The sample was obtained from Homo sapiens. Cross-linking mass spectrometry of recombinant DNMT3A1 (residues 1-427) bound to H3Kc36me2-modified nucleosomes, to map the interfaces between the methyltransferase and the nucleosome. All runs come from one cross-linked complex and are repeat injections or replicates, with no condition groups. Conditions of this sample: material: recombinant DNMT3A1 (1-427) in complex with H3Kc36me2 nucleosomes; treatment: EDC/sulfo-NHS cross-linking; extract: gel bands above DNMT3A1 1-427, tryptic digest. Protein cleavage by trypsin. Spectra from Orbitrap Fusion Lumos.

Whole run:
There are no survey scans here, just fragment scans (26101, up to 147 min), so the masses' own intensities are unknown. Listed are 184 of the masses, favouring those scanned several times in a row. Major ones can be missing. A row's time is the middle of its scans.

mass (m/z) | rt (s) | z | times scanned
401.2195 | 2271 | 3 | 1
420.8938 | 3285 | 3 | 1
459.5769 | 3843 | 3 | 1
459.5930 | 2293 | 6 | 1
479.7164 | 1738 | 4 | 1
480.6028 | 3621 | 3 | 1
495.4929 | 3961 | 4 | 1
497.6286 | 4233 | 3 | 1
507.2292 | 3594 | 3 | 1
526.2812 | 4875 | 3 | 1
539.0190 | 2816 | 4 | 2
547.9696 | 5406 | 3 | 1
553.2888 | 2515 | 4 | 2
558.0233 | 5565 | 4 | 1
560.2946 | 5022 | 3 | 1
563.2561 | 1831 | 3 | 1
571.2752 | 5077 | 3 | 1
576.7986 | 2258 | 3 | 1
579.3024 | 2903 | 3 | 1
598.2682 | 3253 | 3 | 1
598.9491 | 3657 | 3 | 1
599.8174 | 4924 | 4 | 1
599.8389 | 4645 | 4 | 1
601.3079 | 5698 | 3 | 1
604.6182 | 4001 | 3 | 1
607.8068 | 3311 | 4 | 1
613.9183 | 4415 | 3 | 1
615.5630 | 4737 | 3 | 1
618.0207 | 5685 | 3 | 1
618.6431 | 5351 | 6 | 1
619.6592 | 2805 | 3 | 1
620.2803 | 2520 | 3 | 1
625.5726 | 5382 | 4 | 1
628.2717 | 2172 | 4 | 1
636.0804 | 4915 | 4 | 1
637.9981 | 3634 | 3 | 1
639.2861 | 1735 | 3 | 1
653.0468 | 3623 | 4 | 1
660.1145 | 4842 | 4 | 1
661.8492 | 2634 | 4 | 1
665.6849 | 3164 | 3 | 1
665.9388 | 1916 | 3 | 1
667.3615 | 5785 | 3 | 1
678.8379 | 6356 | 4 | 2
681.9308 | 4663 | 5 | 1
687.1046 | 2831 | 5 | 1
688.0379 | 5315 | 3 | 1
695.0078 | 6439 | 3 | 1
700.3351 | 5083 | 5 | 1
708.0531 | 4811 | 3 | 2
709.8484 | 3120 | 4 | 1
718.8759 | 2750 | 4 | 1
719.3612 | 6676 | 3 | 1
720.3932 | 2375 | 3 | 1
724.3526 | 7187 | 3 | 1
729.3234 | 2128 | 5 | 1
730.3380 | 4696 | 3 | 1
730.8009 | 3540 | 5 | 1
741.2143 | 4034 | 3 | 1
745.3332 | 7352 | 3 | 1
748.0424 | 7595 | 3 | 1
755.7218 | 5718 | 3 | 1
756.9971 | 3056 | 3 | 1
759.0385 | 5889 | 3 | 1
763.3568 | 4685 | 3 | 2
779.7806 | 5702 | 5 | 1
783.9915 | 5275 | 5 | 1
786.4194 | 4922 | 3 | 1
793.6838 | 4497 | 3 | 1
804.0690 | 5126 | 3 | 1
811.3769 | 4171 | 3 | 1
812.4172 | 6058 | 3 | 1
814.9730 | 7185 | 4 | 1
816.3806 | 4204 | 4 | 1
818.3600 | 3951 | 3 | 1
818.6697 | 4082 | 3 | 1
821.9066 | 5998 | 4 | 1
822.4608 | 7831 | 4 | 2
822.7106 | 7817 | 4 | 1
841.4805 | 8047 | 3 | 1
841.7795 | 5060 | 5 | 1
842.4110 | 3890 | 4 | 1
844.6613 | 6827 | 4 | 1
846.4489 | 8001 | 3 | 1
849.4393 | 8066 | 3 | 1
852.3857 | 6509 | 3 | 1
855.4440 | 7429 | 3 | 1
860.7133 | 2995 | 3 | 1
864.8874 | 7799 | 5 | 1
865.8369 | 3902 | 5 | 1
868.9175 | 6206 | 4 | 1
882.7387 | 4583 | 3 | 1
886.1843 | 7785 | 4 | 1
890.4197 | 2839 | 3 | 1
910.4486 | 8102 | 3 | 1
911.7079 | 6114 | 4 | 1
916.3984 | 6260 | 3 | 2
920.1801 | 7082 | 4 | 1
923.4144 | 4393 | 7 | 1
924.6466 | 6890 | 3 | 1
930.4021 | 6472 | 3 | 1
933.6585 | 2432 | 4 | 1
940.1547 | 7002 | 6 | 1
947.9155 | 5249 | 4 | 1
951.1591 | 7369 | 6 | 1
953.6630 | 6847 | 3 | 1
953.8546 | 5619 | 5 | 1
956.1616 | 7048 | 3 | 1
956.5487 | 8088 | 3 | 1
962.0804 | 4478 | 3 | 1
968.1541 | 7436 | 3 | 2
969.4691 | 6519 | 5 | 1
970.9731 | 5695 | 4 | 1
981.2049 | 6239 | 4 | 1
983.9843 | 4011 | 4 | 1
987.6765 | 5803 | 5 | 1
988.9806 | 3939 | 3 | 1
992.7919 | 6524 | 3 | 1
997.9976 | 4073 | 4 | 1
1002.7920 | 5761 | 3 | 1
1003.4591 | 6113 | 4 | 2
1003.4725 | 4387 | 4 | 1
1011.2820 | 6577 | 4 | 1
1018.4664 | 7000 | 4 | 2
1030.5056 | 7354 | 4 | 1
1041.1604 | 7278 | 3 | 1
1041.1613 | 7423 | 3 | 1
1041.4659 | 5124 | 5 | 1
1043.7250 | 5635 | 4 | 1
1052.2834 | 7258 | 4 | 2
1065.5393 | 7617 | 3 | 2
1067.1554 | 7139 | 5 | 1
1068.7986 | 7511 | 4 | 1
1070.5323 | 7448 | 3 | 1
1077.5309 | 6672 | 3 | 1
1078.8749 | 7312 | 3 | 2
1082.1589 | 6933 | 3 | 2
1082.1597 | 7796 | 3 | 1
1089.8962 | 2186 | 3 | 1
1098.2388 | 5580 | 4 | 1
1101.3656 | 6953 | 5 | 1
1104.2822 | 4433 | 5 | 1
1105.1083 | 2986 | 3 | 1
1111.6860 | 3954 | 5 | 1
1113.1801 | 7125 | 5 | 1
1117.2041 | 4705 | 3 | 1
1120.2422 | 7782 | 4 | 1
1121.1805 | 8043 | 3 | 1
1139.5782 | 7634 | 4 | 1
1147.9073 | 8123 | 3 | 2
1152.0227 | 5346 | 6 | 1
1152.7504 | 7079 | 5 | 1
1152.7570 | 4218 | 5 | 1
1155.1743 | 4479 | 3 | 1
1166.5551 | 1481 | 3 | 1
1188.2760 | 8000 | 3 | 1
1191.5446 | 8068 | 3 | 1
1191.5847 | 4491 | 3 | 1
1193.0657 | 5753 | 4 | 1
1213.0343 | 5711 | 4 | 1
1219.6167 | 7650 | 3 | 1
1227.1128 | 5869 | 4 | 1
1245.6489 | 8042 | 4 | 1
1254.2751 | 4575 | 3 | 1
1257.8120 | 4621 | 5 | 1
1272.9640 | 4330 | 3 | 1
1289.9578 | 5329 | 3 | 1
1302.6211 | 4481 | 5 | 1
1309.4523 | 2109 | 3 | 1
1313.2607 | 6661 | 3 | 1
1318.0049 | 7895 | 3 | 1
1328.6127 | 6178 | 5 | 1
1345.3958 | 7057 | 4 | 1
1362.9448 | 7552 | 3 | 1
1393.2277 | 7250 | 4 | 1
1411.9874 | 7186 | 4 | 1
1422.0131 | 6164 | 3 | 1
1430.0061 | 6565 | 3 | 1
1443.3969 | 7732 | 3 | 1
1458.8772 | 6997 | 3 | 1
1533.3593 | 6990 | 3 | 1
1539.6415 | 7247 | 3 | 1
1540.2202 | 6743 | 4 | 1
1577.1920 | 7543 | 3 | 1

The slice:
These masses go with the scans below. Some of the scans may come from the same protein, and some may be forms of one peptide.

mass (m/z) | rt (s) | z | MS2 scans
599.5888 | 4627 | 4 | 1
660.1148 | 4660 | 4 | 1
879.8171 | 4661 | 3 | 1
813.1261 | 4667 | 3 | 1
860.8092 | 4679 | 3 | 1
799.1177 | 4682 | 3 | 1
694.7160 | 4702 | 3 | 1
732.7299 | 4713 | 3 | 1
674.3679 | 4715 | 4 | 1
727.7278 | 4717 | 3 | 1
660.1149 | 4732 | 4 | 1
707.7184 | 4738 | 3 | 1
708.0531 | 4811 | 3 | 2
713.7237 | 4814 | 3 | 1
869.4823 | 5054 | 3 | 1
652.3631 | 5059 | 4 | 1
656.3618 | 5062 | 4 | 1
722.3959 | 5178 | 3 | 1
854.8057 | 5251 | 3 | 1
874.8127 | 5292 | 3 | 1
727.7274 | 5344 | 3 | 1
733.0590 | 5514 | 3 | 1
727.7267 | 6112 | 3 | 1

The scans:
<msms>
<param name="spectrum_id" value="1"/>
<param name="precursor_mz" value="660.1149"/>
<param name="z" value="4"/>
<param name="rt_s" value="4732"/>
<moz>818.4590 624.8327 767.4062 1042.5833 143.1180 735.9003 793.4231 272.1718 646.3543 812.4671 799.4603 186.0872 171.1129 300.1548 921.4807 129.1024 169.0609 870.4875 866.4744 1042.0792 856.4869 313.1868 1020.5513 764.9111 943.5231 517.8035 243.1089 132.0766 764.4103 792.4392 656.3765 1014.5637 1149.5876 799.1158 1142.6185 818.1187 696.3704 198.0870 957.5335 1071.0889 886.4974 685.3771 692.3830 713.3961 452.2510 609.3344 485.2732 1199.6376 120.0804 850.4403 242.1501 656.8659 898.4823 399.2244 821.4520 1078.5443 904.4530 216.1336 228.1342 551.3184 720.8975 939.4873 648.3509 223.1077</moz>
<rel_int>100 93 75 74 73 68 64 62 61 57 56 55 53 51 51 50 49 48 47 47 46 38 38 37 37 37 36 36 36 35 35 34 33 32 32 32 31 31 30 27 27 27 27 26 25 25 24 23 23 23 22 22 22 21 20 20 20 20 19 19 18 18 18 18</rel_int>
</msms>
Best hit: GQPSK[+57.0215]PFVGVLSAGINAASPNKELAK
How sure: unlikely, 30%
Ion assignments: y7 799.46 | y8 886.50 | y9 957.53 | y11 1142.62 | y13^2 656.87 | y14^2 692.38 | y15^2 735.90 | y16^2 792.44 | y18^2 870.49 | y21^2 1042.08 | y24^3 818.12 | b2 186.09 | b8 898.48 | y1-H2O 129.10 | y13-NH3^2 648.35 | b2-NH3 169.06 | internal AGI 242.15 | internal NKEL 485.27 | internal PSK[+57.0215]PFV 713.40 | Imm-F 120.08 | y21^2 M+1 1042.58

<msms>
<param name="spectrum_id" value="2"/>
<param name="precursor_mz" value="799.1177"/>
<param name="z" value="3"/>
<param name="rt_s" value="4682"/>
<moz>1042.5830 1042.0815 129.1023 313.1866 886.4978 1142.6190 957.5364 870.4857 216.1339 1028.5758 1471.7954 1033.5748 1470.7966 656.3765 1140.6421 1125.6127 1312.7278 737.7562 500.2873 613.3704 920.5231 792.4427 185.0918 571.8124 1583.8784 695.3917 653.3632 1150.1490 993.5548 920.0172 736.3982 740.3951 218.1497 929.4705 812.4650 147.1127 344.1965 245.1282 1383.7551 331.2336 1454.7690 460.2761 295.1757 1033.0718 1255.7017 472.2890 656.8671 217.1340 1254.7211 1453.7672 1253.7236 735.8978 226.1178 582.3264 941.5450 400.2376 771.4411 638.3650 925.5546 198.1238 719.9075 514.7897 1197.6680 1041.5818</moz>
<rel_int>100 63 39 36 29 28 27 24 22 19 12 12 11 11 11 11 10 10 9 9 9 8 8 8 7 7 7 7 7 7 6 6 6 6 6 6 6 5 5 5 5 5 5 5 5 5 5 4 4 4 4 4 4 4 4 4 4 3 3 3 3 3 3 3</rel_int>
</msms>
Best hit: PSKPFVGVLSAGINAASPNKELAK
How sure: confident, 99%
Ion assignments: y1 147.11 | y2 218.15 | y3 331.23 | y4 460.28 | y7^2 400.24 | y8 886.50 | y9 957.54 | y10 1028.58 | y10^2 514.79 | y11 1142.62 | y11^2 571.81 | y12 1255.70 | y13 1312.73 | y13^2 656.87 | y14 1383.76 | y15 1470.80 | y15^2 735.90 | y16 1583.88 | y16^2 792.44 | y18^2 870.49 | y19^2 920.02 | y20^2 993.55 | y21^2 1042.08 | y22^3 737.76 | b2 185.09 | b3 313.19 | b6 656.38 | b8 812.47 | b9 925.55 | b12 1140.64 | b13 1253.72 | b15^2 719.91 | y1-H2O 129.10 | y15-NH3 1453.77 | y21-NH3^2 1033.57 | b3-H2O 295.18 | b6-H2O 638.37 | b7-H2O 695.39 | internal SK-H2O 198.12 | internal SK 216.13 | internal PF-CO 217.13 | internal PF 245.13 | internal PFV 344.20 | internal KPFV 472.29 | internal PFVGV 500.29 | internal PNKEL 582.33 | internal PFVGVL 613.37 | internal PNKELA 653.36 | y15^2 M+1 736.40 | y19^2 M+1 920.52 | y21^2 M+1 1042.58 | b13 M+1 1254.72 | y15-NH3 M+1 1454.77 | y15 M+1 1471.80

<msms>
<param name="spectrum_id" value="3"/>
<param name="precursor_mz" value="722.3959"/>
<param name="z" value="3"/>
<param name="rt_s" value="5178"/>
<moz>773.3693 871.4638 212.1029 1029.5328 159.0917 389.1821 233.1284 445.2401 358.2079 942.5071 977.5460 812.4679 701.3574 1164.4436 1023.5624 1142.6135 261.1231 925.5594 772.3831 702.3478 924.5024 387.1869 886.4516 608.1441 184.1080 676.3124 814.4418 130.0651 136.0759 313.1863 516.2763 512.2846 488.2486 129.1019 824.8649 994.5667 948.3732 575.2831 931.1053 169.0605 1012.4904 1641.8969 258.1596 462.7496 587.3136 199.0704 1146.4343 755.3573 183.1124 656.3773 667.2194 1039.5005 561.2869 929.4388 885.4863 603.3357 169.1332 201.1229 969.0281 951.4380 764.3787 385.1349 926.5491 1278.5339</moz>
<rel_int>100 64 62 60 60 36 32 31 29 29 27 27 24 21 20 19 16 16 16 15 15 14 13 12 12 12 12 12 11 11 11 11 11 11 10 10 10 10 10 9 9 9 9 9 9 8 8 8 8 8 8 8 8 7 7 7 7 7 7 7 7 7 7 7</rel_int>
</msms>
Best hit: [+26.0157]-GQPSKPFVGVLSAGINAASPNK
How sure: probable, 85%
Ion assignments: y3 358.21 | y4 445.24 | y5 516.28 | y6 587.31 | y7 701.36 | y8 814.44 | y9 871.46 | y10 942.51 | y11 1029.53 | y12 1142.61 | y17 1641.90 | y20^2 977.55 | b2 212.10 | b9 924.50 | b9^2 462.75 | b10 1023.56 | b10^2 512.28 | y1-H2O 129.10 | y20-NH3^2 969.03 | a2 184.11 | internal LS-H2O 183.11 | internal LS 201.12 | internal PSK 313.19 | internal PSKPFV 656.38

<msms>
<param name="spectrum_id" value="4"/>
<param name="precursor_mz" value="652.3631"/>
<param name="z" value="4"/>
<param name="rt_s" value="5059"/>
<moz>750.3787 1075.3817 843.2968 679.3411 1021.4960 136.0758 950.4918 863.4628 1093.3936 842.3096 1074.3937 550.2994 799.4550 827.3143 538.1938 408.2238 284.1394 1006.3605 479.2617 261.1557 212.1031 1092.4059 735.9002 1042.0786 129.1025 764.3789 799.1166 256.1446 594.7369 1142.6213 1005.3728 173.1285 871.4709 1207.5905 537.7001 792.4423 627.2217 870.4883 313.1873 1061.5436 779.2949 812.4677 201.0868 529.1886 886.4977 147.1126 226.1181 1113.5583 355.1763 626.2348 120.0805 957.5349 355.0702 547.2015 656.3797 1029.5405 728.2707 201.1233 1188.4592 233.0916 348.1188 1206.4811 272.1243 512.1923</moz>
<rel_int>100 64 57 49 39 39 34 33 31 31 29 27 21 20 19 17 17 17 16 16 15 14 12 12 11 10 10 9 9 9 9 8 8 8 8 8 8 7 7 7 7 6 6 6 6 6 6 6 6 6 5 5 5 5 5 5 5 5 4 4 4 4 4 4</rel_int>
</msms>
Best hit: [+26.0157]-GQPSKPFVGVLSAGINAASPNKELAK
How sure: unlikely, 35%
Ion assignments: y1 147.11 | y8 886.50 | y9 957.53 | y11 1142.62 | y15^2 735.90 | y16^2 792.44 | y18^2 870.49 | y21^2 1042.08 | y24^3 799.12 | b2 212.10 | y1-H2O 129.10 | y2-NH3 201.12 | internal PSK 313.19 | internal PSKPFV 656.38 | Imm-F 120.08 | y24^3 M+1 799.46

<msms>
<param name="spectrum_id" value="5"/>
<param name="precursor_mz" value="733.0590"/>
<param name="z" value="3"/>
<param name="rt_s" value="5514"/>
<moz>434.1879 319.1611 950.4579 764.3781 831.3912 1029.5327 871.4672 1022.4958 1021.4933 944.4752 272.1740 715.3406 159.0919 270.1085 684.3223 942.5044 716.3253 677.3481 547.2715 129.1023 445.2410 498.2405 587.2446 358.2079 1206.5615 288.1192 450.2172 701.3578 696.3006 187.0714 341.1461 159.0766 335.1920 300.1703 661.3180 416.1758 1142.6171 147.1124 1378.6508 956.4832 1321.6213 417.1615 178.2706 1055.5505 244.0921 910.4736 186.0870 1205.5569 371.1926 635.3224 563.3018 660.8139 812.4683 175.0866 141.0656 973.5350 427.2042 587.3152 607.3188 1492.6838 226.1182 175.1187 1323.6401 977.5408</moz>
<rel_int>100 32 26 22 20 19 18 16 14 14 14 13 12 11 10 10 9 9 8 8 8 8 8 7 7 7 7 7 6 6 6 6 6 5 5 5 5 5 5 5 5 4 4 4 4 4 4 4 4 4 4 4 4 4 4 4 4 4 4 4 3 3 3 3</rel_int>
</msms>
Best hit: none found

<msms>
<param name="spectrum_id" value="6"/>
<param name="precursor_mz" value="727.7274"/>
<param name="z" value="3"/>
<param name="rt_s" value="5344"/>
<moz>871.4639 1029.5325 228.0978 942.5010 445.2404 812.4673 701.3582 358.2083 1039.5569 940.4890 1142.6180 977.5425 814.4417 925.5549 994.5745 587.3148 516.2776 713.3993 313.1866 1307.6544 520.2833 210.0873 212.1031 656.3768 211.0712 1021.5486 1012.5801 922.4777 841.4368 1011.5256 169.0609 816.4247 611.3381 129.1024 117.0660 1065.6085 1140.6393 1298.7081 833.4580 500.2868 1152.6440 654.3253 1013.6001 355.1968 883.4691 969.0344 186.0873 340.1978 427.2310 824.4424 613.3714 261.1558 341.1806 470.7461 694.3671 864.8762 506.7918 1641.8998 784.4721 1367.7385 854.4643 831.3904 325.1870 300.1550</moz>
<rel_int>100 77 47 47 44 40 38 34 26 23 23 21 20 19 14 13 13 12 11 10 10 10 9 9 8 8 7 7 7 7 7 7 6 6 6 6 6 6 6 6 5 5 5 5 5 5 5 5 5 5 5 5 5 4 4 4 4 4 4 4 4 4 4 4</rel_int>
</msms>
Compared with scan 3, the neutral mass is about 15.99 Da heavier. Recurring here: scan 3's y7, y8, y9, y10, y11, y12, y17 and y20^2. Moved by the same mass, divided by the ion's charge: scan 3's b2 to 228.10, b9 to 940.49, b9^2 to 470.75, b10 to 1039.56, b10^2 to 520.28.
Best hit: [+42.0106]-GQPSKPFVGVLSAGINAASPNK
How sure: likely, 65%
Ion assignments: y2 261.16 | y3 358.21 | y4 445.24 | y5 516.28 | y6 587.31 | y7 701.36 | y8 814.44 | y9 871.46 | y10 942.50 | y11 1029.53 | y12 1142.62 | y14 1298.71 | y17 1641.90 | y20^2 977.54 | b2 228.10 | b8 883.47 | b9 940.49 | b9^2 470.75 | b10 1039.56 | b10^2 520.28 | b11 1152.64 | b14 1367.74 | b17^2 833.46 | y1-H2O 129.10 | y3-H2O 340.20 | y3-NH3 341.18 | y4-H2O 427.23 | y11-H2O 1011.53 | y20-NH3^2 969.03 | b2-H2O 210.09 | b2-NH3 211.07 | b9-H2O 922.48 | b10-H2O 1021.55 | b12-H2O^2 611.34 | b17-H2O^2 824.44 | internal NA 186.09 | internal PN 212.10 | internal PSK 313.19 | internal PFVGV 500.29 | internal PFVGVL 613.37 | internal PSKPFV 656.38

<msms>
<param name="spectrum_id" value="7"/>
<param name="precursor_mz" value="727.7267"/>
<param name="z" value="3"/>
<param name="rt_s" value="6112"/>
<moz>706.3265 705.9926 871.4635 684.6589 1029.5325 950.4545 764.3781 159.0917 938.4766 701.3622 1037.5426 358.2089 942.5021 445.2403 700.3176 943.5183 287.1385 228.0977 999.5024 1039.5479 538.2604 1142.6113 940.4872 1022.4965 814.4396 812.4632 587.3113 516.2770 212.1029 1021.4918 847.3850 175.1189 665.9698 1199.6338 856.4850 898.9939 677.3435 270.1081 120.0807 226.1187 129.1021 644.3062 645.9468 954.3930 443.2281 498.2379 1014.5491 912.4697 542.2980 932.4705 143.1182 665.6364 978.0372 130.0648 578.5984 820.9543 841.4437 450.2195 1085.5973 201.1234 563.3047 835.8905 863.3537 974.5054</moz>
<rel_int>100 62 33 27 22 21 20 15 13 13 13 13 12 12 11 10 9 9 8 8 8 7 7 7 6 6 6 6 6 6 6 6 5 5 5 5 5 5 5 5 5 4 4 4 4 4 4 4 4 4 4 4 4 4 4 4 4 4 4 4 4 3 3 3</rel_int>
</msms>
Against scan 3, the neutral mass is about 15.99 Da heavier. Shared peaks include scan 3's y5, y6, y7, y8, y9, y10, y11 and y12. Moved by the same mass: scan 3's b2 to 228.10, b9 to 940.49, b10 to 1039.55.
Best hit: [+42.0106]-GQPSKPFVGVLSAGINAASPNK
How sure: likely, 80%
Not ruled out: GQPSK[+42.0106]PFVGVLSAGINAASPNK (unlikely, 5%)
The peaks do not settle the modification site.
Ion assignments under the best match: y3 358.21 | y4 445.24 | y5 516.28 | y6 587.31 | y7 701.36 | y8 814.44 | y9 871.46 | y10 942.50 | y11 1029.53 | y12 1142.61 | b2 228.10 | b9 940.49 | b10 1039.55 | y1-H2O 129.10 | y12-NH3^2 563.30 | Imm-F 120.08

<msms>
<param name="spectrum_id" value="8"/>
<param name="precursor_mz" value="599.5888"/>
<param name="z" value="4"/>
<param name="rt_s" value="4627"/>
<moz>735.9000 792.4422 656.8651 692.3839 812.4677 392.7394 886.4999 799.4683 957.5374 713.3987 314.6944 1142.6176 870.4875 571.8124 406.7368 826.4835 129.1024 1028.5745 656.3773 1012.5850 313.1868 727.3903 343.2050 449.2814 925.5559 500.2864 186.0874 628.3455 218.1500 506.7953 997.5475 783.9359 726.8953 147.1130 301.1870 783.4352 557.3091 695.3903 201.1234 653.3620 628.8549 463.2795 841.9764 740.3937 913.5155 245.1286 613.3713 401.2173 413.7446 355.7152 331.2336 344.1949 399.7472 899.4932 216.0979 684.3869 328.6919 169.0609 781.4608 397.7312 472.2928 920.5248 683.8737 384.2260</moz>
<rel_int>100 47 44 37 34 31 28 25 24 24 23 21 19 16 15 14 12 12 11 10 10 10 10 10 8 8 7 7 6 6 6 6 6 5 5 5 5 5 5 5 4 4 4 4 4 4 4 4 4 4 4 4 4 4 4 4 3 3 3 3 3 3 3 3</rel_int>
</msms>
The same neutral mass as scan 2, at another charge. Shared peaks include scan 2's y9, y10, y11, y11^2, y13^2, y15^2, y16^2 and y18^2.
Best hit: PSKPFVGVLSAGINAASPNKELAK
How sure: confident, 99%
Ion assignments: y1 147.11 | y2 218.15 | y3 331.23 | y7 799.47 | y8 886.50 | y9 957.54 | y10 1028.57 | y11 1142.62 | y11^2 571.81 | y13^2 656.87 | y14^2 692.38 | y15^2 735.90 | y16^2 792.44 | y17^2 841.98 | y18^2 870.49 | b3 313.19 | b5 557.31 | b6 656.38 | b6^2 328.69 | b7 713.40 | b8 812.47 | b8^2 406.74 | b9 925.56 | b9^2 463.28 | b10 1012.59 | b10^2 506.80 | b14^2 684.39 | y1-H2O 129.10 | y2-NH3 201.12 | y7-H2O 781.46 | y14-NH3^2 683.87 | y15-H2O^2 726.90 | y15-NH3^2 727.39 | y16-H2O^2 783.44 | y16-NH3^2 783.94 | b7-H2O 695.39 | b8-H2O^2 397.73 | internal NA 186.09 | internal SAG 216.10 | internal PF 245.13 | internal PFV 344.19 | internal PFVG 401.22 | internal KPFV 472.29 | internal PFVGV 500.29 | internal PFVGVL 613.37 | internal PNKELA 653.36

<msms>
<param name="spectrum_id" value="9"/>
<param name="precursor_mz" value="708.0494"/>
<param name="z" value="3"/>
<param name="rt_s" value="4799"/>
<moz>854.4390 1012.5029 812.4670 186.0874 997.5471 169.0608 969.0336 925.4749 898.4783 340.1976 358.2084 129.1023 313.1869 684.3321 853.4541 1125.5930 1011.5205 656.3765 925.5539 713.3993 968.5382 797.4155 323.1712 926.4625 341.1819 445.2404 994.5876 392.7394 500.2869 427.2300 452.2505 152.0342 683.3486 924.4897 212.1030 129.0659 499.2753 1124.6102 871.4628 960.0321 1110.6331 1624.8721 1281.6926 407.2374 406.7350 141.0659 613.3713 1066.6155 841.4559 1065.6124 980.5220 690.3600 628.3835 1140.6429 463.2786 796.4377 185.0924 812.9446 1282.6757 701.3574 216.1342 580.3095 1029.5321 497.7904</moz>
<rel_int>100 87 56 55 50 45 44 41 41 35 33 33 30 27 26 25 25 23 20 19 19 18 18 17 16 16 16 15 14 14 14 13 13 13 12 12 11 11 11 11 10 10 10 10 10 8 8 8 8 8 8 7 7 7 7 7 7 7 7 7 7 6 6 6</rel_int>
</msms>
Best hit: no confident match

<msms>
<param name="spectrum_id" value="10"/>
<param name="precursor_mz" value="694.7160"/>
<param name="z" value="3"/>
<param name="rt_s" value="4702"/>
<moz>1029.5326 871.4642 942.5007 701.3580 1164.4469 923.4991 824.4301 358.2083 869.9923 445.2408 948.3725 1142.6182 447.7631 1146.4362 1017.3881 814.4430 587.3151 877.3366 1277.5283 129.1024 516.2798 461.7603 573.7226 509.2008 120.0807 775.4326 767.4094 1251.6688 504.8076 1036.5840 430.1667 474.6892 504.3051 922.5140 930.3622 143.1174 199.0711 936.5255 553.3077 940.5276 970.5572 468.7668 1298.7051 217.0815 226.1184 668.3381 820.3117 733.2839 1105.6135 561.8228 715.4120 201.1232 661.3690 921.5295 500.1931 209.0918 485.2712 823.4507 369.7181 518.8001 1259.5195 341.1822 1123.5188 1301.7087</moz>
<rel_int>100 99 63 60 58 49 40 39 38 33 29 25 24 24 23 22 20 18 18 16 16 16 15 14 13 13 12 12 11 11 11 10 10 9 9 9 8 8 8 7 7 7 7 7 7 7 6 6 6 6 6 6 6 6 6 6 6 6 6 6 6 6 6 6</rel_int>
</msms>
Relative to scan 3, the neutral mass is about 83.04 Da lighter. Recurring here: scan 3's y5, y6, y7, y8, y9, y10, y11 and y12. Moved by the same mass: that scan's b10 to 940.53 (b9 here).
Best hit: QPSKPFVGVLSAGINAASPNK
How sure: confident, 99%
Ion assignments: y3 358.21 | y4 445.24 | y5 516.28 | y6 587.32 | y7 701.36 | y8 814.44 | y9 871.46 | y10 942.50 | y11 1029.53 | y12 1142.62 | y14 1298.71 | b2 226.12 | b9 940.53 | y1-H2O 129.10 | y3-NH3 341.18 | b2-NH3 209.09 | b6-NH3 668.34 | b7-NH3 767.41 | b8-H2O 823.45 | b8-NH3 824.43 | b9-H2O 922.51 | b9-NH3 923.50 | b9-H2O^2 461.76 | b10-NH3 1036.58 | b10-NH3^2 518.80 | b11-H2O^2 561.82 | b13-NH3 1251.67 | internal LS 201.12 | Imm-F 120.08

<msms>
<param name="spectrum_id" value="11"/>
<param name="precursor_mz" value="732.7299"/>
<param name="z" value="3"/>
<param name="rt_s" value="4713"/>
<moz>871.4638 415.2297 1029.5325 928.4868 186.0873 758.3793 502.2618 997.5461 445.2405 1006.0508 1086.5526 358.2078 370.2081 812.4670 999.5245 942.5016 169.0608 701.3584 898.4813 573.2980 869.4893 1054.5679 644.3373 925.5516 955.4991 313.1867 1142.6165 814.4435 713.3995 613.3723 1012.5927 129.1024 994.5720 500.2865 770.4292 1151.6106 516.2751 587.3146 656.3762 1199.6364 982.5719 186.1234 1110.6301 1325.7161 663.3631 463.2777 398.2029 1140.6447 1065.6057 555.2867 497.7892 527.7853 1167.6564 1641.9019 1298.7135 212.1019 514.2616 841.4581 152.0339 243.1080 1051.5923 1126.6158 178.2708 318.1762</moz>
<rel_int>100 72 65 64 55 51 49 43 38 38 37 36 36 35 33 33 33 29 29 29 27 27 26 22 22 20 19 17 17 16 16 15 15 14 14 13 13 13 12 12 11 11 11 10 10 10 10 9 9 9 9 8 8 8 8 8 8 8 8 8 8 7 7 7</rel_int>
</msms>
Compared with scan 3, the neutral mass is about 31.00 Da heavier. Shared peaks include scan 3's y6, y7, y8, y9, y10, y11, y12 and y17. Shifted by that mass, divided by the ion's charge: scan 3's b9 to 955.50, b10 to 1054.57, b10^2 to 527.79.
Best hit: GQPSK[+57.0215]PFVGVLSAGINAASPNK
How sure: likely, 70%
Ion assignments: y3 358.21 | y4 445.24 | y5 516.28 | y6 587.31 | y7 701.36 | y8 814.44 | y9 871.46 | y10 942.50 | y11 1029.53 | y12 1142.62 | y14 1298.71 | y17 1641.90 | y20^2 1006.05 | b2 186.09 | b5 555.29 | b8 898.48 | b9 955.50 | b10 1054.57 | b10^2 527.79 | b11 1167.66 | b13 1325.72 | b13^2 663.36 | y1-H2O 129.10 | y20-NH3^2 997.55 | b2-NH3 169.06 | internal PN 212.10 | internal PSK[+57.0215] 370.21 | internal PFVGV 500.29 | internal PFVGVL 613.37 | internal PSK[+57.0215]PFV 713.40

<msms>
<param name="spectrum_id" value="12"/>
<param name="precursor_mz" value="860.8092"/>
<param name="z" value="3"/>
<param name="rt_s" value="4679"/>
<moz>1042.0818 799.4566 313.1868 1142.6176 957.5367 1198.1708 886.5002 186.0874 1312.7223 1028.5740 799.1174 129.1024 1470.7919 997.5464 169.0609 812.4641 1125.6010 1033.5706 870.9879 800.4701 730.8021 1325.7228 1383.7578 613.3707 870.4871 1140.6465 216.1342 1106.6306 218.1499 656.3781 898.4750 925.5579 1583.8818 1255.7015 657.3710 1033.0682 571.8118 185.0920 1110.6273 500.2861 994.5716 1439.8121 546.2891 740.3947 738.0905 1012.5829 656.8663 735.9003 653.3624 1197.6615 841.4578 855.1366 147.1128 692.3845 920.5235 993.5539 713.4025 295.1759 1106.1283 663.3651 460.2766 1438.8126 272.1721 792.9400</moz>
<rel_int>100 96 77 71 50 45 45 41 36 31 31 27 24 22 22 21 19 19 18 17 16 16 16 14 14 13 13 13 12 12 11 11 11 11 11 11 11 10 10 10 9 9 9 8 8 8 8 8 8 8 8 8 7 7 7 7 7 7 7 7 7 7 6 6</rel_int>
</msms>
Relative to scan 2, this peptide measures about 185.07 Da heavier. Shared peaks include scan 2's y13^2, y14, y15, y15^2, y16, y18^2, y20^2 and y21^2. Shifted by that mass: scan 2's b6 to 841.46 (b8 here), b8 to 997.55 (b10 here), b9 to 1110.63 (b11 here), b12 to 1325.72 (b14 here), b13 to 1438.81 (b15 here).
Best hit: GQPSKPFVGVLSAGINAASPNKELAK
How sure: confident, 99%
Ion assignments: y1 147.11 | y2 218.15 | y4 460.28 | y8 886.50 | y9 957.54 | y10 1028.57 | y11 1142.62 | y11^2 571.81 | y12 1255.70 | y13 1312.72 | y13^2 656.87 | y14 1383.76 | y14^2 692.38 | y15 1470.79 | y15^2 735.90 | y16 1583.88 | y18^2 870.49 | y20^2 993.55 | y21^2 1042.08 | y22^2 1106.13 | y24^2 1198.17 | y24^3 799.12 | b2 186.09 | b8 841.46 | b9 898.48 | b10 997.55 | b11 1110.63 | b12 1197.66 | b14 1325.72 | b14^2 663.37 | b15 1438.81 | b23^2 1125.60 | y1-H2O 129.10 | y21-H2O^2 1033.07 | y21-NH3^2 1033.57 | y23-H2O^2 1140.65 | b2-NH3 169.06 | precursor-NH3^3 855.14 | internal PS 185.09 | internal SK 216.13 | internal PSK-H2O 295.18 | internal PSK 313.19 | internal PFVGV 500.29 | internal PFVGVL 613.37 | internal PNKELA 653.36 | internal PSKPFV 656.38 | y13^2 M+1 657.37 | y18^2 M+1 870.99 | y22^2 M+1 1106.63 | b15 M+1 1439.81

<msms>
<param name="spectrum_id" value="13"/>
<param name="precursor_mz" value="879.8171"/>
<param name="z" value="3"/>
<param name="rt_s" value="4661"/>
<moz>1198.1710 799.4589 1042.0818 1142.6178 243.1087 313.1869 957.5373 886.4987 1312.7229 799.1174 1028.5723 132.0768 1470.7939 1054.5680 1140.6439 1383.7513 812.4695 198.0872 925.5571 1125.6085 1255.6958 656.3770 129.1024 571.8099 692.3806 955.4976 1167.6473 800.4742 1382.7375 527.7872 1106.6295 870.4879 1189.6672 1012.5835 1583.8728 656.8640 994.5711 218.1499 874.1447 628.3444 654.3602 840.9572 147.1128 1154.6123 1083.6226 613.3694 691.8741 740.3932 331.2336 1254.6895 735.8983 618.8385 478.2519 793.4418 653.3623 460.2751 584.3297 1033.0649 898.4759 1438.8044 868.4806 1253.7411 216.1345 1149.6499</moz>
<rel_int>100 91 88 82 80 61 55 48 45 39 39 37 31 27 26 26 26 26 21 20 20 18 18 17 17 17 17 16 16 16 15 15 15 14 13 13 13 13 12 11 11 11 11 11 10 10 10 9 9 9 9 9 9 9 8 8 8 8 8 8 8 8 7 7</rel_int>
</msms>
Against scan 12, this peptide measures about 57.02 Da heavier. Recurring here: scan 12's y14^2, y15, y15^2, y16, y18^2, y21^2, y24^2 and y24^3. Shifted by that mass: scan 12's b2 to 243.11, b8 to 898.48, b9 to 955.50, b10 to 1054.57, b11 to 1167.65.
Best hit: [+57.0215]-GQPSKPFVGVLSAGINAASPNKELAK
How sure: likely, 65%
Ion assignments: y1 147.11 | y2 218.15 | y3 331.23 | y4 460.28 | y7 799.46 | y8 886.50 | y9 957.54 | y10 1028.57 | y11 1142.62 | y11^2 571.81 | y12 1255.70 | y13 1312.72 | y13^2 656.86 | y14 1383.75 | y14^2 692.38 | y15 1470.79 | y15^2 735.90 | y16 1583.87 | y18^2 870.49 | y21^2 1042.08 | y23^2 1149.65 | y24^2 1198.17 | y24^3 799.12 | b2 243.11 | b8 898.48 | b9 955.50 | b9^2 478.25 | b10 1054.57 | b10^2 527.79 | b11 1167.65 | b11^2 584.33 | b12 1254.69 | b14 1382.74 | b14^2 691.87 | b17^2 840.96 | y1-H2O 129.10 | y8-H2O 868.48 | y21-H2O^2 1033.06 | y23-H2O^2 1140.64 | y24-NH3^2 1189.67 | b12-H2O^2 618.84 | b13-H2O^2 654.36 | precursor-NH3^3 874.14 | internal SK 216.13 | internal PSK 313.19 | internal PFVGVL 613.37 | internal PNKELA 653.36 | internal PSKPFV 656.38

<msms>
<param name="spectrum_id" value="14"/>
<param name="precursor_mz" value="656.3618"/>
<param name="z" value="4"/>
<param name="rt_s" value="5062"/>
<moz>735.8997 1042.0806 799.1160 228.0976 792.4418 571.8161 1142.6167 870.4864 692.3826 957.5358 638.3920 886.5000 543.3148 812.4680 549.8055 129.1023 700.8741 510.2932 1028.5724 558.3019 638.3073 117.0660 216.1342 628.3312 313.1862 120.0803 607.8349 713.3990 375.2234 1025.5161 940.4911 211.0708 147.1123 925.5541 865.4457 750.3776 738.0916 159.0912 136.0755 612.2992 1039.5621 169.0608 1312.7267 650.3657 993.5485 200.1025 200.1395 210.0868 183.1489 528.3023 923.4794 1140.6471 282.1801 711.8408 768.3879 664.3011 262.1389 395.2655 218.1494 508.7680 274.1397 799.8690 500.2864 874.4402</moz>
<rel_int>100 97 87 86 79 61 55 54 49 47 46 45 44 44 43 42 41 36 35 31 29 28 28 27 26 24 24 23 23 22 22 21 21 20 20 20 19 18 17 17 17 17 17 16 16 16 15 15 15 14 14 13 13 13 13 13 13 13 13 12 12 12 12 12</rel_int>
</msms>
Best hit: [+42.0106]-GQPSKPFVGVLSAGINAASPNKELAK
How sure: unlikely, 25%
Not ruled out: GQPSK[+42.0106]PFVGVLSAGINAASPNKELAK (unlikely, 10%)
The peaks do not settle the modification site.
Ion assignments under the best match: y1 147.11 | y2 218.15 | y8 886.50 | y9 957.54 | y10 1028.57 | y11 1142.62 | y11^2 571.82 | y13 1312.73 | y14^2 692.38 | y15^2 735.90 | y16^2 792.44 | y18^2 870.49 | y20^2 993.55 | y21^2 1042.08 | y24^3 799.12 | b2 228.10 | b9 940.49 | b10 1039.56 | y1-H2O 129.10 | y2-H2O 200.14 | y23-H2O^2 1140.65 | b2-H2O 210.09 | b2-NH3 211.07 | a2 200.10 | internal SK 216.13 | internal PSK 313.19 | internal PFVGV 500.29 | Imm-F 120.08

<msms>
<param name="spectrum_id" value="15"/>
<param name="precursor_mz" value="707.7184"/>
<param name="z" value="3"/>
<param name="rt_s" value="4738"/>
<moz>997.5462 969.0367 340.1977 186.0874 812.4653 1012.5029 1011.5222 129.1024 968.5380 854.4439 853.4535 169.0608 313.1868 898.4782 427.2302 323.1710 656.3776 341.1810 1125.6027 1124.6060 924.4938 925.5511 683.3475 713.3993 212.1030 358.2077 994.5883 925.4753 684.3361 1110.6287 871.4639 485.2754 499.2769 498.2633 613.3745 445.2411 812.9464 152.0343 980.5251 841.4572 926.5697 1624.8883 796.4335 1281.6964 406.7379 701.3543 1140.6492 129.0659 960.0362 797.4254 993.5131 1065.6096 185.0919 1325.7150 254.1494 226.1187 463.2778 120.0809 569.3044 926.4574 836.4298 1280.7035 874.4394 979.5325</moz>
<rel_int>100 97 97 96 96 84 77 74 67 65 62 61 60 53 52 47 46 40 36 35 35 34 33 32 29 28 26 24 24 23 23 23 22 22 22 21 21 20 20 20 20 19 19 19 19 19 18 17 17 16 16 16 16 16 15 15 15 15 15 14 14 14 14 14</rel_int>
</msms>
Best hit: unknown

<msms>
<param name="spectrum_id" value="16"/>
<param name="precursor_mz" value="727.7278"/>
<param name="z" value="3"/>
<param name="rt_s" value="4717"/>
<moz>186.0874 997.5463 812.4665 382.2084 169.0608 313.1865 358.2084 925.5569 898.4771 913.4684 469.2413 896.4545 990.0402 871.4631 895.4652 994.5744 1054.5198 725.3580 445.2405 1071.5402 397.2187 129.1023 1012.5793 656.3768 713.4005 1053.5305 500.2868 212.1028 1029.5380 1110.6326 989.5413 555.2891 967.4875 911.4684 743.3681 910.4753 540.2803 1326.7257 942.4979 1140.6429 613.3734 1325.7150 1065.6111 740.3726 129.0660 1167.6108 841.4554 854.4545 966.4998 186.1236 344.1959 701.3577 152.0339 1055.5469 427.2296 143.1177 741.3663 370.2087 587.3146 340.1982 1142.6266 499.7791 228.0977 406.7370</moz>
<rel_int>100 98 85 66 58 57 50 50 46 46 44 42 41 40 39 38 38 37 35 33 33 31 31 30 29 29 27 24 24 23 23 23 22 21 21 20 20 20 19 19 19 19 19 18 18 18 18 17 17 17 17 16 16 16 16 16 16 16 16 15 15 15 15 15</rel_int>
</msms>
Best hit: no confident match

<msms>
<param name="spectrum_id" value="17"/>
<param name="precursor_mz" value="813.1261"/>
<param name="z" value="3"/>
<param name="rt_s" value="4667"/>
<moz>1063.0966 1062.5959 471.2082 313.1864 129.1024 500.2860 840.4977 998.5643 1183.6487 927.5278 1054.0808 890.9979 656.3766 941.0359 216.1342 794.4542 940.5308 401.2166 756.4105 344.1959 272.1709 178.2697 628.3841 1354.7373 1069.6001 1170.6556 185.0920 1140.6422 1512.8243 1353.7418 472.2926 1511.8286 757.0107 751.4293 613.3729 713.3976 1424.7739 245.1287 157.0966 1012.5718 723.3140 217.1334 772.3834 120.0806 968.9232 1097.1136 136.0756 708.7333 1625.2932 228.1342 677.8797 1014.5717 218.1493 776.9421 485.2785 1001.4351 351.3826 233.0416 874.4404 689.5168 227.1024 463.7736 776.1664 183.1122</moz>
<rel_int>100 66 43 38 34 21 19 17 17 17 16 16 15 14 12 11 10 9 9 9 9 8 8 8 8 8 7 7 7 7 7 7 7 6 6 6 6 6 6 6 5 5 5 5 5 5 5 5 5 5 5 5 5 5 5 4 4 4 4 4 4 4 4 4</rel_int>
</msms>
Compared with scan 2, the neutral mass is about 42.03 Da heavier. The peaks in common include scan 2's b2, b3, b6, b12 and y2. Moved by the same mass, divided by the ion's charge: that scan's y13 to 1354.74, y13^2 to 677.88, y15 to 1512.82, y19^2 to 941.04, y20^2 to 1014.57.
Best hit: PSKPFVGVLSAGINAASPNK[+42.0106]ELAK
How sure: probable, 85%
Ion assignments: y2 218.15 | y9^2 500.29 | y13 1354.74 | y13^2 677.88 | y15 1512.82 | y19^2 941.04 | y20^2 1014.57 | y21^2 1063.10 | y23^2 1170.66 | b2 185.09 | b3 313.19 | b3^2 157.10 | b6 656.38 | b7 713.40 | b10 1012.57 | b12 1140.64 | b21^2 1054.08 | y1-H2O 129.10 | b8-H2O 794.45 | a6 628.38 | internal PFV 344.20 | internal PFVG 401.22 | internal KPFV 472.29 | internal PFVGVL 613.37 | Imm-F 120.08

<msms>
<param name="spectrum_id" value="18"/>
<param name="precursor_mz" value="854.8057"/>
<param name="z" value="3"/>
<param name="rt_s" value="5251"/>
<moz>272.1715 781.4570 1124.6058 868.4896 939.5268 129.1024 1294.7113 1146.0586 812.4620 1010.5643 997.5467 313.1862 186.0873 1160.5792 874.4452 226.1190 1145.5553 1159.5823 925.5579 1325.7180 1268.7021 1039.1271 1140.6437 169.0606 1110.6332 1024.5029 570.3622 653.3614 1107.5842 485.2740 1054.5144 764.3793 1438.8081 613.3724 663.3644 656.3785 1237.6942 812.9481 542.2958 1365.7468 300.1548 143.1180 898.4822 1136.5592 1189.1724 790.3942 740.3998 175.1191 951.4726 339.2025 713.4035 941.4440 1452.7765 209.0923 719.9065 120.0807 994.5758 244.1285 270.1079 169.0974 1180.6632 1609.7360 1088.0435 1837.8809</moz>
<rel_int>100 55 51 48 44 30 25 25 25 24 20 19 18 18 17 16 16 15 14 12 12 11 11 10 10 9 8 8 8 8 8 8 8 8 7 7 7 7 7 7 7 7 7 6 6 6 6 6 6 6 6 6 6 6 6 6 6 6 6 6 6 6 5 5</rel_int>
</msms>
Against scan 12, the neutral mass is about 18.01 Da lighter. Shared peaks include scan 12's b2, b9, b10, b11, b14, b14^2 and b15. Moved by the same mass: that scan's y8 to 868.49, y9 to 939.53, y10 to 1010.56, y11 to 1124.61, y12 to 1237.69.
Best hit: GQPSKPFVGVLSAGINAASPNKE[-18.0106]LAK
How sure: likely, 65%
Ion assignments: y5 570.36 | y7 781.46 | y8 868.49 | y9 939.53 | y10 1010.56 | y11 1124.61 | y12 1237.69 | y13 1294.71 | y14 1365.75 | y15 1452.78 | y23^2 1140.64 | y24^2 1189.17 | b2 186.09 | b9 898.48 | b10 997.55 | b11 1110.63 | b13 1268.70 | b14 1325.72 | b14^2 663.36 | b15 1438.81 | b15^2 719.91 | y1-H2O 129.10 | y11-NH3 1107.58 | y24-NH3^2 1180.66 | b2-NH3 169.06 | internal QP 226.12 | internal PSK 313.19 | internal PFVGVL 613.37 | internal PSKPFV 656.38 | Imm-F 120.08

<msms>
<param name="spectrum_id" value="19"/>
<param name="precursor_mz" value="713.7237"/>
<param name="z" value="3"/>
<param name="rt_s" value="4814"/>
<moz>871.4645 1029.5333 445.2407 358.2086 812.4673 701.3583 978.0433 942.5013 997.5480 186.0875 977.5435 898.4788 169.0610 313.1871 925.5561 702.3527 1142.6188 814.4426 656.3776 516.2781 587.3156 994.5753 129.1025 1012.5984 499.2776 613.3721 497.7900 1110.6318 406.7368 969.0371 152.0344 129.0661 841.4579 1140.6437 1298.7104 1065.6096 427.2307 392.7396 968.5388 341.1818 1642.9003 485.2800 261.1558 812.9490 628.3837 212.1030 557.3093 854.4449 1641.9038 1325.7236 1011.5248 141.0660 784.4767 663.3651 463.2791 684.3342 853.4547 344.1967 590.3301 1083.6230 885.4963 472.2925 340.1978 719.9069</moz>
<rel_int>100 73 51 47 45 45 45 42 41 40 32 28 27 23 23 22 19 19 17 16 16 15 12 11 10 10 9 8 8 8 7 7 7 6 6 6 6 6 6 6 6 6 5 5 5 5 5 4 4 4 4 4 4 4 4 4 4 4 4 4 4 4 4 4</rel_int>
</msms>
Against scan 3, this peptide measures about 26.02 Da lighter. The peaks in common include that scan's y7, y8, y9, y10, y11, y12, y17 and y20^2. Moved by the same mass, divided by the ion's charge: scan 3's b2 to 186.09, b9 to 898.48, b10 to 997.55, b10^2 to 499.28.
Best hit: GQPSKPFVGVLSAGINAASPNK
How sure: confident, 99%
Ion assignments: y2 261.16 | y3 358.21 | y4 445.24 | y5 516.28 | y6 587.32 | y7 701.36 | y8 814.44 | y9 871.46 | y10 942.50 | y11 1029.53 | y12 1142.62 | y14 1298.71 | y17 1641.90 | y18^2 885.50 | y20^2 977.54 | b2 186.09 | b8 841.46 | b9 898.48 | b10 997.55 | b10^2 499.28 | b11 1110.63 | b14 1325.72 | b14^2 663.37 | b15^2 719.91 | y1-H2O 129.10 | y3-H2O 340.20 | y3-NH3 341.18 | y4-H2O 427.23 | y7-NH3 684.33 | y9-H2O 853.45 | y9-NH3 854.44 | y11-H2O 1011.52 | y20-H2O^2 968.54 | y20-NH3^2 969.04 | b2-NH3 169.06 | b12-H2O^2 590.33 | internal AG 129.07 | internal PN 212.10 | internal PSK 313.19 | internal PFV 344.20 | internal KPFV 472.29 | internal PSKPF 557.31 | internal PFVGVL 613.37 | internal PSKPFV 656.38 | y20^2 M+1 978.04 | y17 M+1 1642.90

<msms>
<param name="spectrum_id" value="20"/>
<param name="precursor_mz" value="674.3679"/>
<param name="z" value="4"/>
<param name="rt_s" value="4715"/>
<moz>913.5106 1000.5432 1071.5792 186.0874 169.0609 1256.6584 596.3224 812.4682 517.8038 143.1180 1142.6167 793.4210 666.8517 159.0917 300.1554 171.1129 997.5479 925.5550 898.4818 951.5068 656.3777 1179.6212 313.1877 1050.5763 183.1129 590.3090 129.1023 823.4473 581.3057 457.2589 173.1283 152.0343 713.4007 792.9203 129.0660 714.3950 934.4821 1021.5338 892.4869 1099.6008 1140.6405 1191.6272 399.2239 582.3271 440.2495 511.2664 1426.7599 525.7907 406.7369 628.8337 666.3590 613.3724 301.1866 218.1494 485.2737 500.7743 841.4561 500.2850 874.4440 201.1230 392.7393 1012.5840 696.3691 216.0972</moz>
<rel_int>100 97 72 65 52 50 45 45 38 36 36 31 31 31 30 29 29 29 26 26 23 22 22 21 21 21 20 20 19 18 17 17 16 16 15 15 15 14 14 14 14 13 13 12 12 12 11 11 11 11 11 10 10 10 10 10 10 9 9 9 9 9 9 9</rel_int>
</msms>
Compared with scan 12, the neutral mass is about 114.04 Da heavier. Recurring here: that scan's b2, b8, b9, b10 and y2. Moved by the same mass, divided by the ion's charge: scan 12's y8 to 1000.54, y9 to 1071.58, y10 to 1142.62, y11 to 1256.66, y11^2 to 628.83.
Best hit: GQPSKPFVGVLSAGINAASPNK[+114.0317]ELAK
How sure: possible, 50%
Ion assignments: y2 218.15 | y7 913.51 | y7^2 457.26 | y8 1000.54 | y8^2 500.77 | y9 1071.58 | y10 1142.62 | y11 1256.66 | y11^2 628.83 | y13 1426.76 | y15^2 792.92 | y20^2 1050.58 | b2 186.09 | b8 841.46 | b9 898.48 | b10 997.55 | b17^2 812.47 | y1-H2O 129.10 | y2-NH3 201.12 | b2-NH3 169.06 | b8-H2O 823.45 | internal AG 129.07 | internal GI-CO 143.12 | internal GI 171.11 | internal SAG 216.10 | internal PSK 313.19 | internal PFVGVL 613.37 | internal PSKPFV 656.38

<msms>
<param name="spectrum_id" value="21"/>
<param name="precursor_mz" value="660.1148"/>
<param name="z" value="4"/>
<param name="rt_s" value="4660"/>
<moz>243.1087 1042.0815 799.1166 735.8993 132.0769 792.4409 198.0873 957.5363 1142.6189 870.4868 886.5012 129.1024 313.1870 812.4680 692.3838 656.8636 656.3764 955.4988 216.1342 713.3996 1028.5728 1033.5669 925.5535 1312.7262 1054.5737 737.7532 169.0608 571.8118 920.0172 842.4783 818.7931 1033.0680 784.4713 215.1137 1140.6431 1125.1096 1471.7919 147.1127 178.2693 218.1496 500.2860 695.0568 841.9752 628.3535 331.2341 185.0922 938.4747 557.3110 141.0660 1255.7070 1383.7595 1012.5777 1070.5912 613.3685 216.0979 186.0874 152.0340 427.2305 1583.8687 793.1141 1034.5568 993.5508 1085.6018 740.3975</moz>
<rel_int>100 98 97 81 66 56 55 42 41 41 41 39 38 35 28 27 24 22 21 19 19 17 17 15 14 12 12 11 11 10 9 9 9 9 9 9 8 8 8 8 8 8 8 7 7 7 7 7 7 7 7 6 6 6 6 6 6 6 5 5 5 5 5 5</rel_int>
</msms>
Best hit: [+57.0215]-GQPSKPFVGVLSAGINAASPNKELAK
How sure: unlikely, 35%
Not ruled out: GQPSK[+57.0215]PFVGVLSAGINAASPNKELAK (unlikely, 30%)
The peaks do not settle the modification site.
Ion assignments under the best match: y1 147.11 | y2 218.15 | y3 331.23 | y8 886.50 | y9 957.54 | y10 1028.57 | y11 1142.62 | y11^2 571.81 | y12 1255.71 | y12^2 628.35 | y13 1312.73 | y13^2 656.86 | y14 1383.76 | y14^2 692.38 | y15^2 735.90 | y16 1583.87 | y16^2 792.44 | y17^2 841.98 | y18^2 870.49 | y19^2 920.02 | y20^2 993.55 | y21^2 1042.08 | y21^3 695.06 | y22^3 737.75 | y24^3 799.12 | b2 243.11 | b9 955.50 | b10 1054.57 | y1-H2O 129.10 | y21-H2O^2 1033.07 | y21-NH3^2 1033.57 | y23-H2O^2 1140.64 | b9-NH3 938.47 | a2 215.11 | internal PS 185.09 | internal NA 186.09 | internal SAG-H2O 198.09 | internal SAG 216.10 | internal SK 216.13 | internal PSK 313.19 | internal SPNK 427.23 | internal PFVGV 500.29 | internal PSKPF 557.31 | internal PFVGVL 613.37 | internal PSKPFV 656.38 | y17^2 M+1 842.48

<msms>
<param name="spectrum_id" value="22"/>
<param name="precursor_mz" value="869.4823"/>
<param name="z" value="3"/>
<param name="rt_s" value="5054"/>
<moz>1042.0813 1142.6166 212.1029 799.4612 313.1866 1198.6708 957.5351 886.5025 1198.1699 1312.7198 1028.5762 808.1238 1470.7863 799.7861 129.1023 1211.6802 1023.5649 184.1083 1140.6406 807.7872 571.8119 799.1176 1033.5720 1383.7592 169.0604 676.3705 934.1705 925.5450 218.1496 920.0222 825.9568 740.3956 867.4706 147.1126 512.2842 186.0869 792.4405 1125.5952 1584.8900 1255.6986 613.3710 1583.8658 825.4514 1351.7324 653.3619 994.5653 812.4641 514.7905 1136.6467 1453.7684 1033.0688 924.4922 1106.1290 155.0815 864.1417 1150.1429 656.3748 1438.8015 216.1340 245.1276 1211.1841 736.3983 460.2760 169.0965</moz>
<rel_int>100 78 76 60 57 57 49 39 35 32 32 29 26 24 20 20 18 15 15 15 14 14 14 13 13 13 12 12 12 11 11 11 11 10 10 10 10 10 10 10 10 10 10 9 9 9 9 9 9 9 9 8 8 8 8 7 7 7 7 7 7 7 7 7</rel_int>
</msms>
Relative to scan 12, the neutral mass is about 26.02 Da heavier. Recurring here: that scan's y13, y14, y15, y16, y21^2, y22^2, y24^2 and y24^3. Shifted by that mass: scan 12's b2 to 212.10, b8 to 867.47, b9 to 924.49, b10 to 1023.56, b11 to 1136.65.
Best hit: [+26.0157]-GQPSKPFVGVLSAGINAASPNKELAK
How sure: probable, 85%
Ion assignments: y1 147.11 | y2 218.15 | y4 460.28 | y7 799.46 | y8 886.50 | y9 957.54 | y10 1028.58 | y10^2 514.79 | y11 1142.62 | y11^2 571.81 | y12 1255.70 | y13 1312.72 | y14 1383.76 | y15 1470.79 | y16 1583.87 | y16^2 792.44 | y19^2 920.02 | y21^2 1042.08 | y22^2 1106.13 | y24^2 1198.17 | y24^3 799.12 | b2 212.10 | b8 867.47 | b9 924.49 | b10 1023.56 | b10^2 512.28 | b11 1136.65 | b14 1351.73 | b14^2 676.37 | b17^2 825.45 | y1-H2O 129.10 | y11-NH3 1125.60 | y15-NH3 1453.77 | y21-H2O^2 1033.07 | y21-NH3^2 1033.57 | y23-H2O^2 1140.64 | a2 184.11 | internal NA 186.09 | internal SK 216.13 | internal PF 245.13 | internal PSK 313.19 | internal PFVGVL 613.37 | internal PNKELA 653.36 | internal PSKPFV 656.37 | b17^2 M+1 825.96 | y24^2 M+1 1198.67

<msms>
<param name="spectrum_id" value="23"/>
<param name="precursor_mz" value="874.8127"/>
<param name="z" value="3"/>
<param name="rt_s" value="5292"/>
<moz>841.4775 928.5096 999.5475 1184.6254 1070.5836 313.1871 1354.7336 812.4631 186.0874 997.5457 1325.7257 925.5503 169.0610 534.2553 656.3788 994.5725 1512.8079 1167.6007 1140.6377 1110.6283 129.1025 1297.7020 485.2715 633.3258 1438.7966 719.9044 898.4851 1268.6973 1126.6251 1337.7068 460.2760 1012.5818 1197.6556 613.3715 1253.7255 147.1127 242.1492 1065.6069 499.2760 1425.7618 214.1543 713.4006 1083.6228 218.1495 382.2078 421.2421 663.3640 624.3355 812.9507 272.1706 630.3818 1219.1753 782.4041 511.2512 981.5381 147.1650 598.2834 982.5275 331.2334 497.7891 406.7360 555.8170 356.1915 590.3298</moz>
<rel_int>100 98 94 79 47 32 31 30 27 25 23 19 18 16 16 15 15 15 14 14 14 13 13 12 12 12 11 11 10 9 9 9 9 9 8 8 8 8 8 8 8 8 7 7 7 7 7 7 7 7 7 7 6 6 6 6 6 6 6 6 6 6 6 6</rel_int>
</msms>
Relative to scan 12, this peptide measures about 42.01 Da heavier. Shared peaks include that scan's b11, b12, b14, b14^2, b15, y1, y2 and y4. Shifted by that mass: scan 12's y8 to 928.51, y9 to 999.55, y10 to 1070.58, y11 to 1184.63, y12 to 1297.70.
Best hit: GQPSKPFVGVLSAGINAASPNK[+42.0106]ELAK
How sure: probable, 90%
Ion assignments: y1 147.11 | y2 218.15 | y3 331.23 | y4 460.28 | y5 630.38 | y7 841.48 | y7^2 421.24 | y8 928.51 | y9 999.55 | y10 1070.58 | y11 1184.63 | y12 1297.70 | y13 1354.73 | y14 1425.76 | y15 1512.81 | y24^2 1219.18 | b2 186.09 | b9 898.49 | b10 997.55 | b10^2 499.28 | b11 1110.63 | b11^2 555.82 | b12 1197.66 | b13 1268.70 | b14 1325.73 | b14^2 663.36 | b15 1438.80 | b15^2 719.90 | y1-H2O 129.10 | y9-H2O 981.54 | y9-NH3 982.53 | y11-NH3 1167.60 | y13-NH3 1337.71 | b2-NH3 169.06 | b12-H2O^2 590.33 | internal AGI 242.15 | internal PSK 313.19 | internal AGIN 356.19 | internal PNK[+42.0106] 382.21 | internal PNK[+42.0106]E 511.25 | internal PFVGVL 613.37 | internal PNK[+42.0106]EL 624.34 | internal PSKPFV 656.38

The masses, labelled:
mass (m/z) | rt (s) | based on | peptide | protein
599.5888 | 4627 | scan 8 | PSKPFVGVLSAGINAASPNKELAK | malE
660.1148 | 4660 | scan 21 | [+57.0215]-GQPSKPFVGVLSAGINAASPNKELAK (only a guess) | malE, if the peptide is right
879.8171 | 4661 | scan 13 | [+57.0215]-GQPSKPFVGVLSAGINAASPNKELAK (uncertain) | malE, if the peptide is right
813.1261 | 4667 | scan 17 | PSKPFVGVLSAGINAASPNK[+42.0106]ELAK | malE
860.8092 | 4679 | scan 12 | GQPSKPFVGVLSAGINAASPNKELAK | malE
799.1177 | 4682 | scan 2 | PSKPFVGVLSAGINAASPNKELAK | malE
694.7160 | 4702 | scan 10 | QPSKPFVGVLSAGINAASPNK | malE
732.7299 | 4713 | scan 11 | GQPSK[+57.0215]PFVGVLSAGINAASPNK (uncertain) | malE, if the peptide is right
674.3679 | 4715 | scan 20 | GQPSKPFVGVLSAGINAASPNK[+114.0317]ELAK (uncertain) | malE, if the peptide is right
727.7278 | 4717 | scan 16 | no label | -
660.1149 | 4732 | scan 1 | GQPSK[+57.0215]PFVGVLSAGINAASPNKELAK (only a guess) | malE, if the peptide is right
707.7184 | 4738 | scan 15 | no label | -
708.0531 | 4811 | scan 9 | no label | -
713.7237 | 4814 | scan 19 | GQPSKPFVGVLSAGINAASPNK | malE
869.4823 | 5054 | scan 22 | [+26.0157]-GQPSKPFVGVLSAGINAASPNKELAK | malE
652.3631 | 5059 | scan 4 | [+26.0157]-GQPSKPFVGVLSAGINAASPNKELAK (only a guess) | malE, if the peptide is right
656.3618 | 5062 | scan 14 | [+42.0106]-GQPSKPFVGVLSAGINAASPNKELAK (only a guess) | malE, if the peptide is right
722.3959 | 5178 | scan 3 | [+26.0157]-GQPSKPFVGVLSAGINAASPNK | malE
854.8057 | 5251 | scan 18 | GQPSKPFVGVLSAGINAASPNKE[-18.0106]LAK (uncertain) | malE, if the peptide is right
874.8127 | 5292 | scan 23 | GQPSKPFVGVLSAGINAASPNK[+42.0106]ELAK | malE
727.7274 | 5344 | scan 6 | [+42.0106]-GQPSKPFVGVLSAGINAASPNK (uncertain) | malE, if the peptide is right
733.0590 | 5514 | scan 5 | no label | -
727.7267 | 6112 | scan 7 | [+42.0106]-GQPSKPFVGVLSAGINAASPNK (site uncertain) | malE

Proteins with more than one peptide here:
- Scans 2, 3, 7, 8, 10, 12, 17, 19, 22 and 23: 4 peptides of Maltose/maltodextrin-binding periplasmic protein (malE, P0AEX9, Escherichia coli). These scans cover residues 278-303 of its 396 residues. Scans 1, 4, 6, 11, 13, 14, 18, 20 and 21 may belong here too.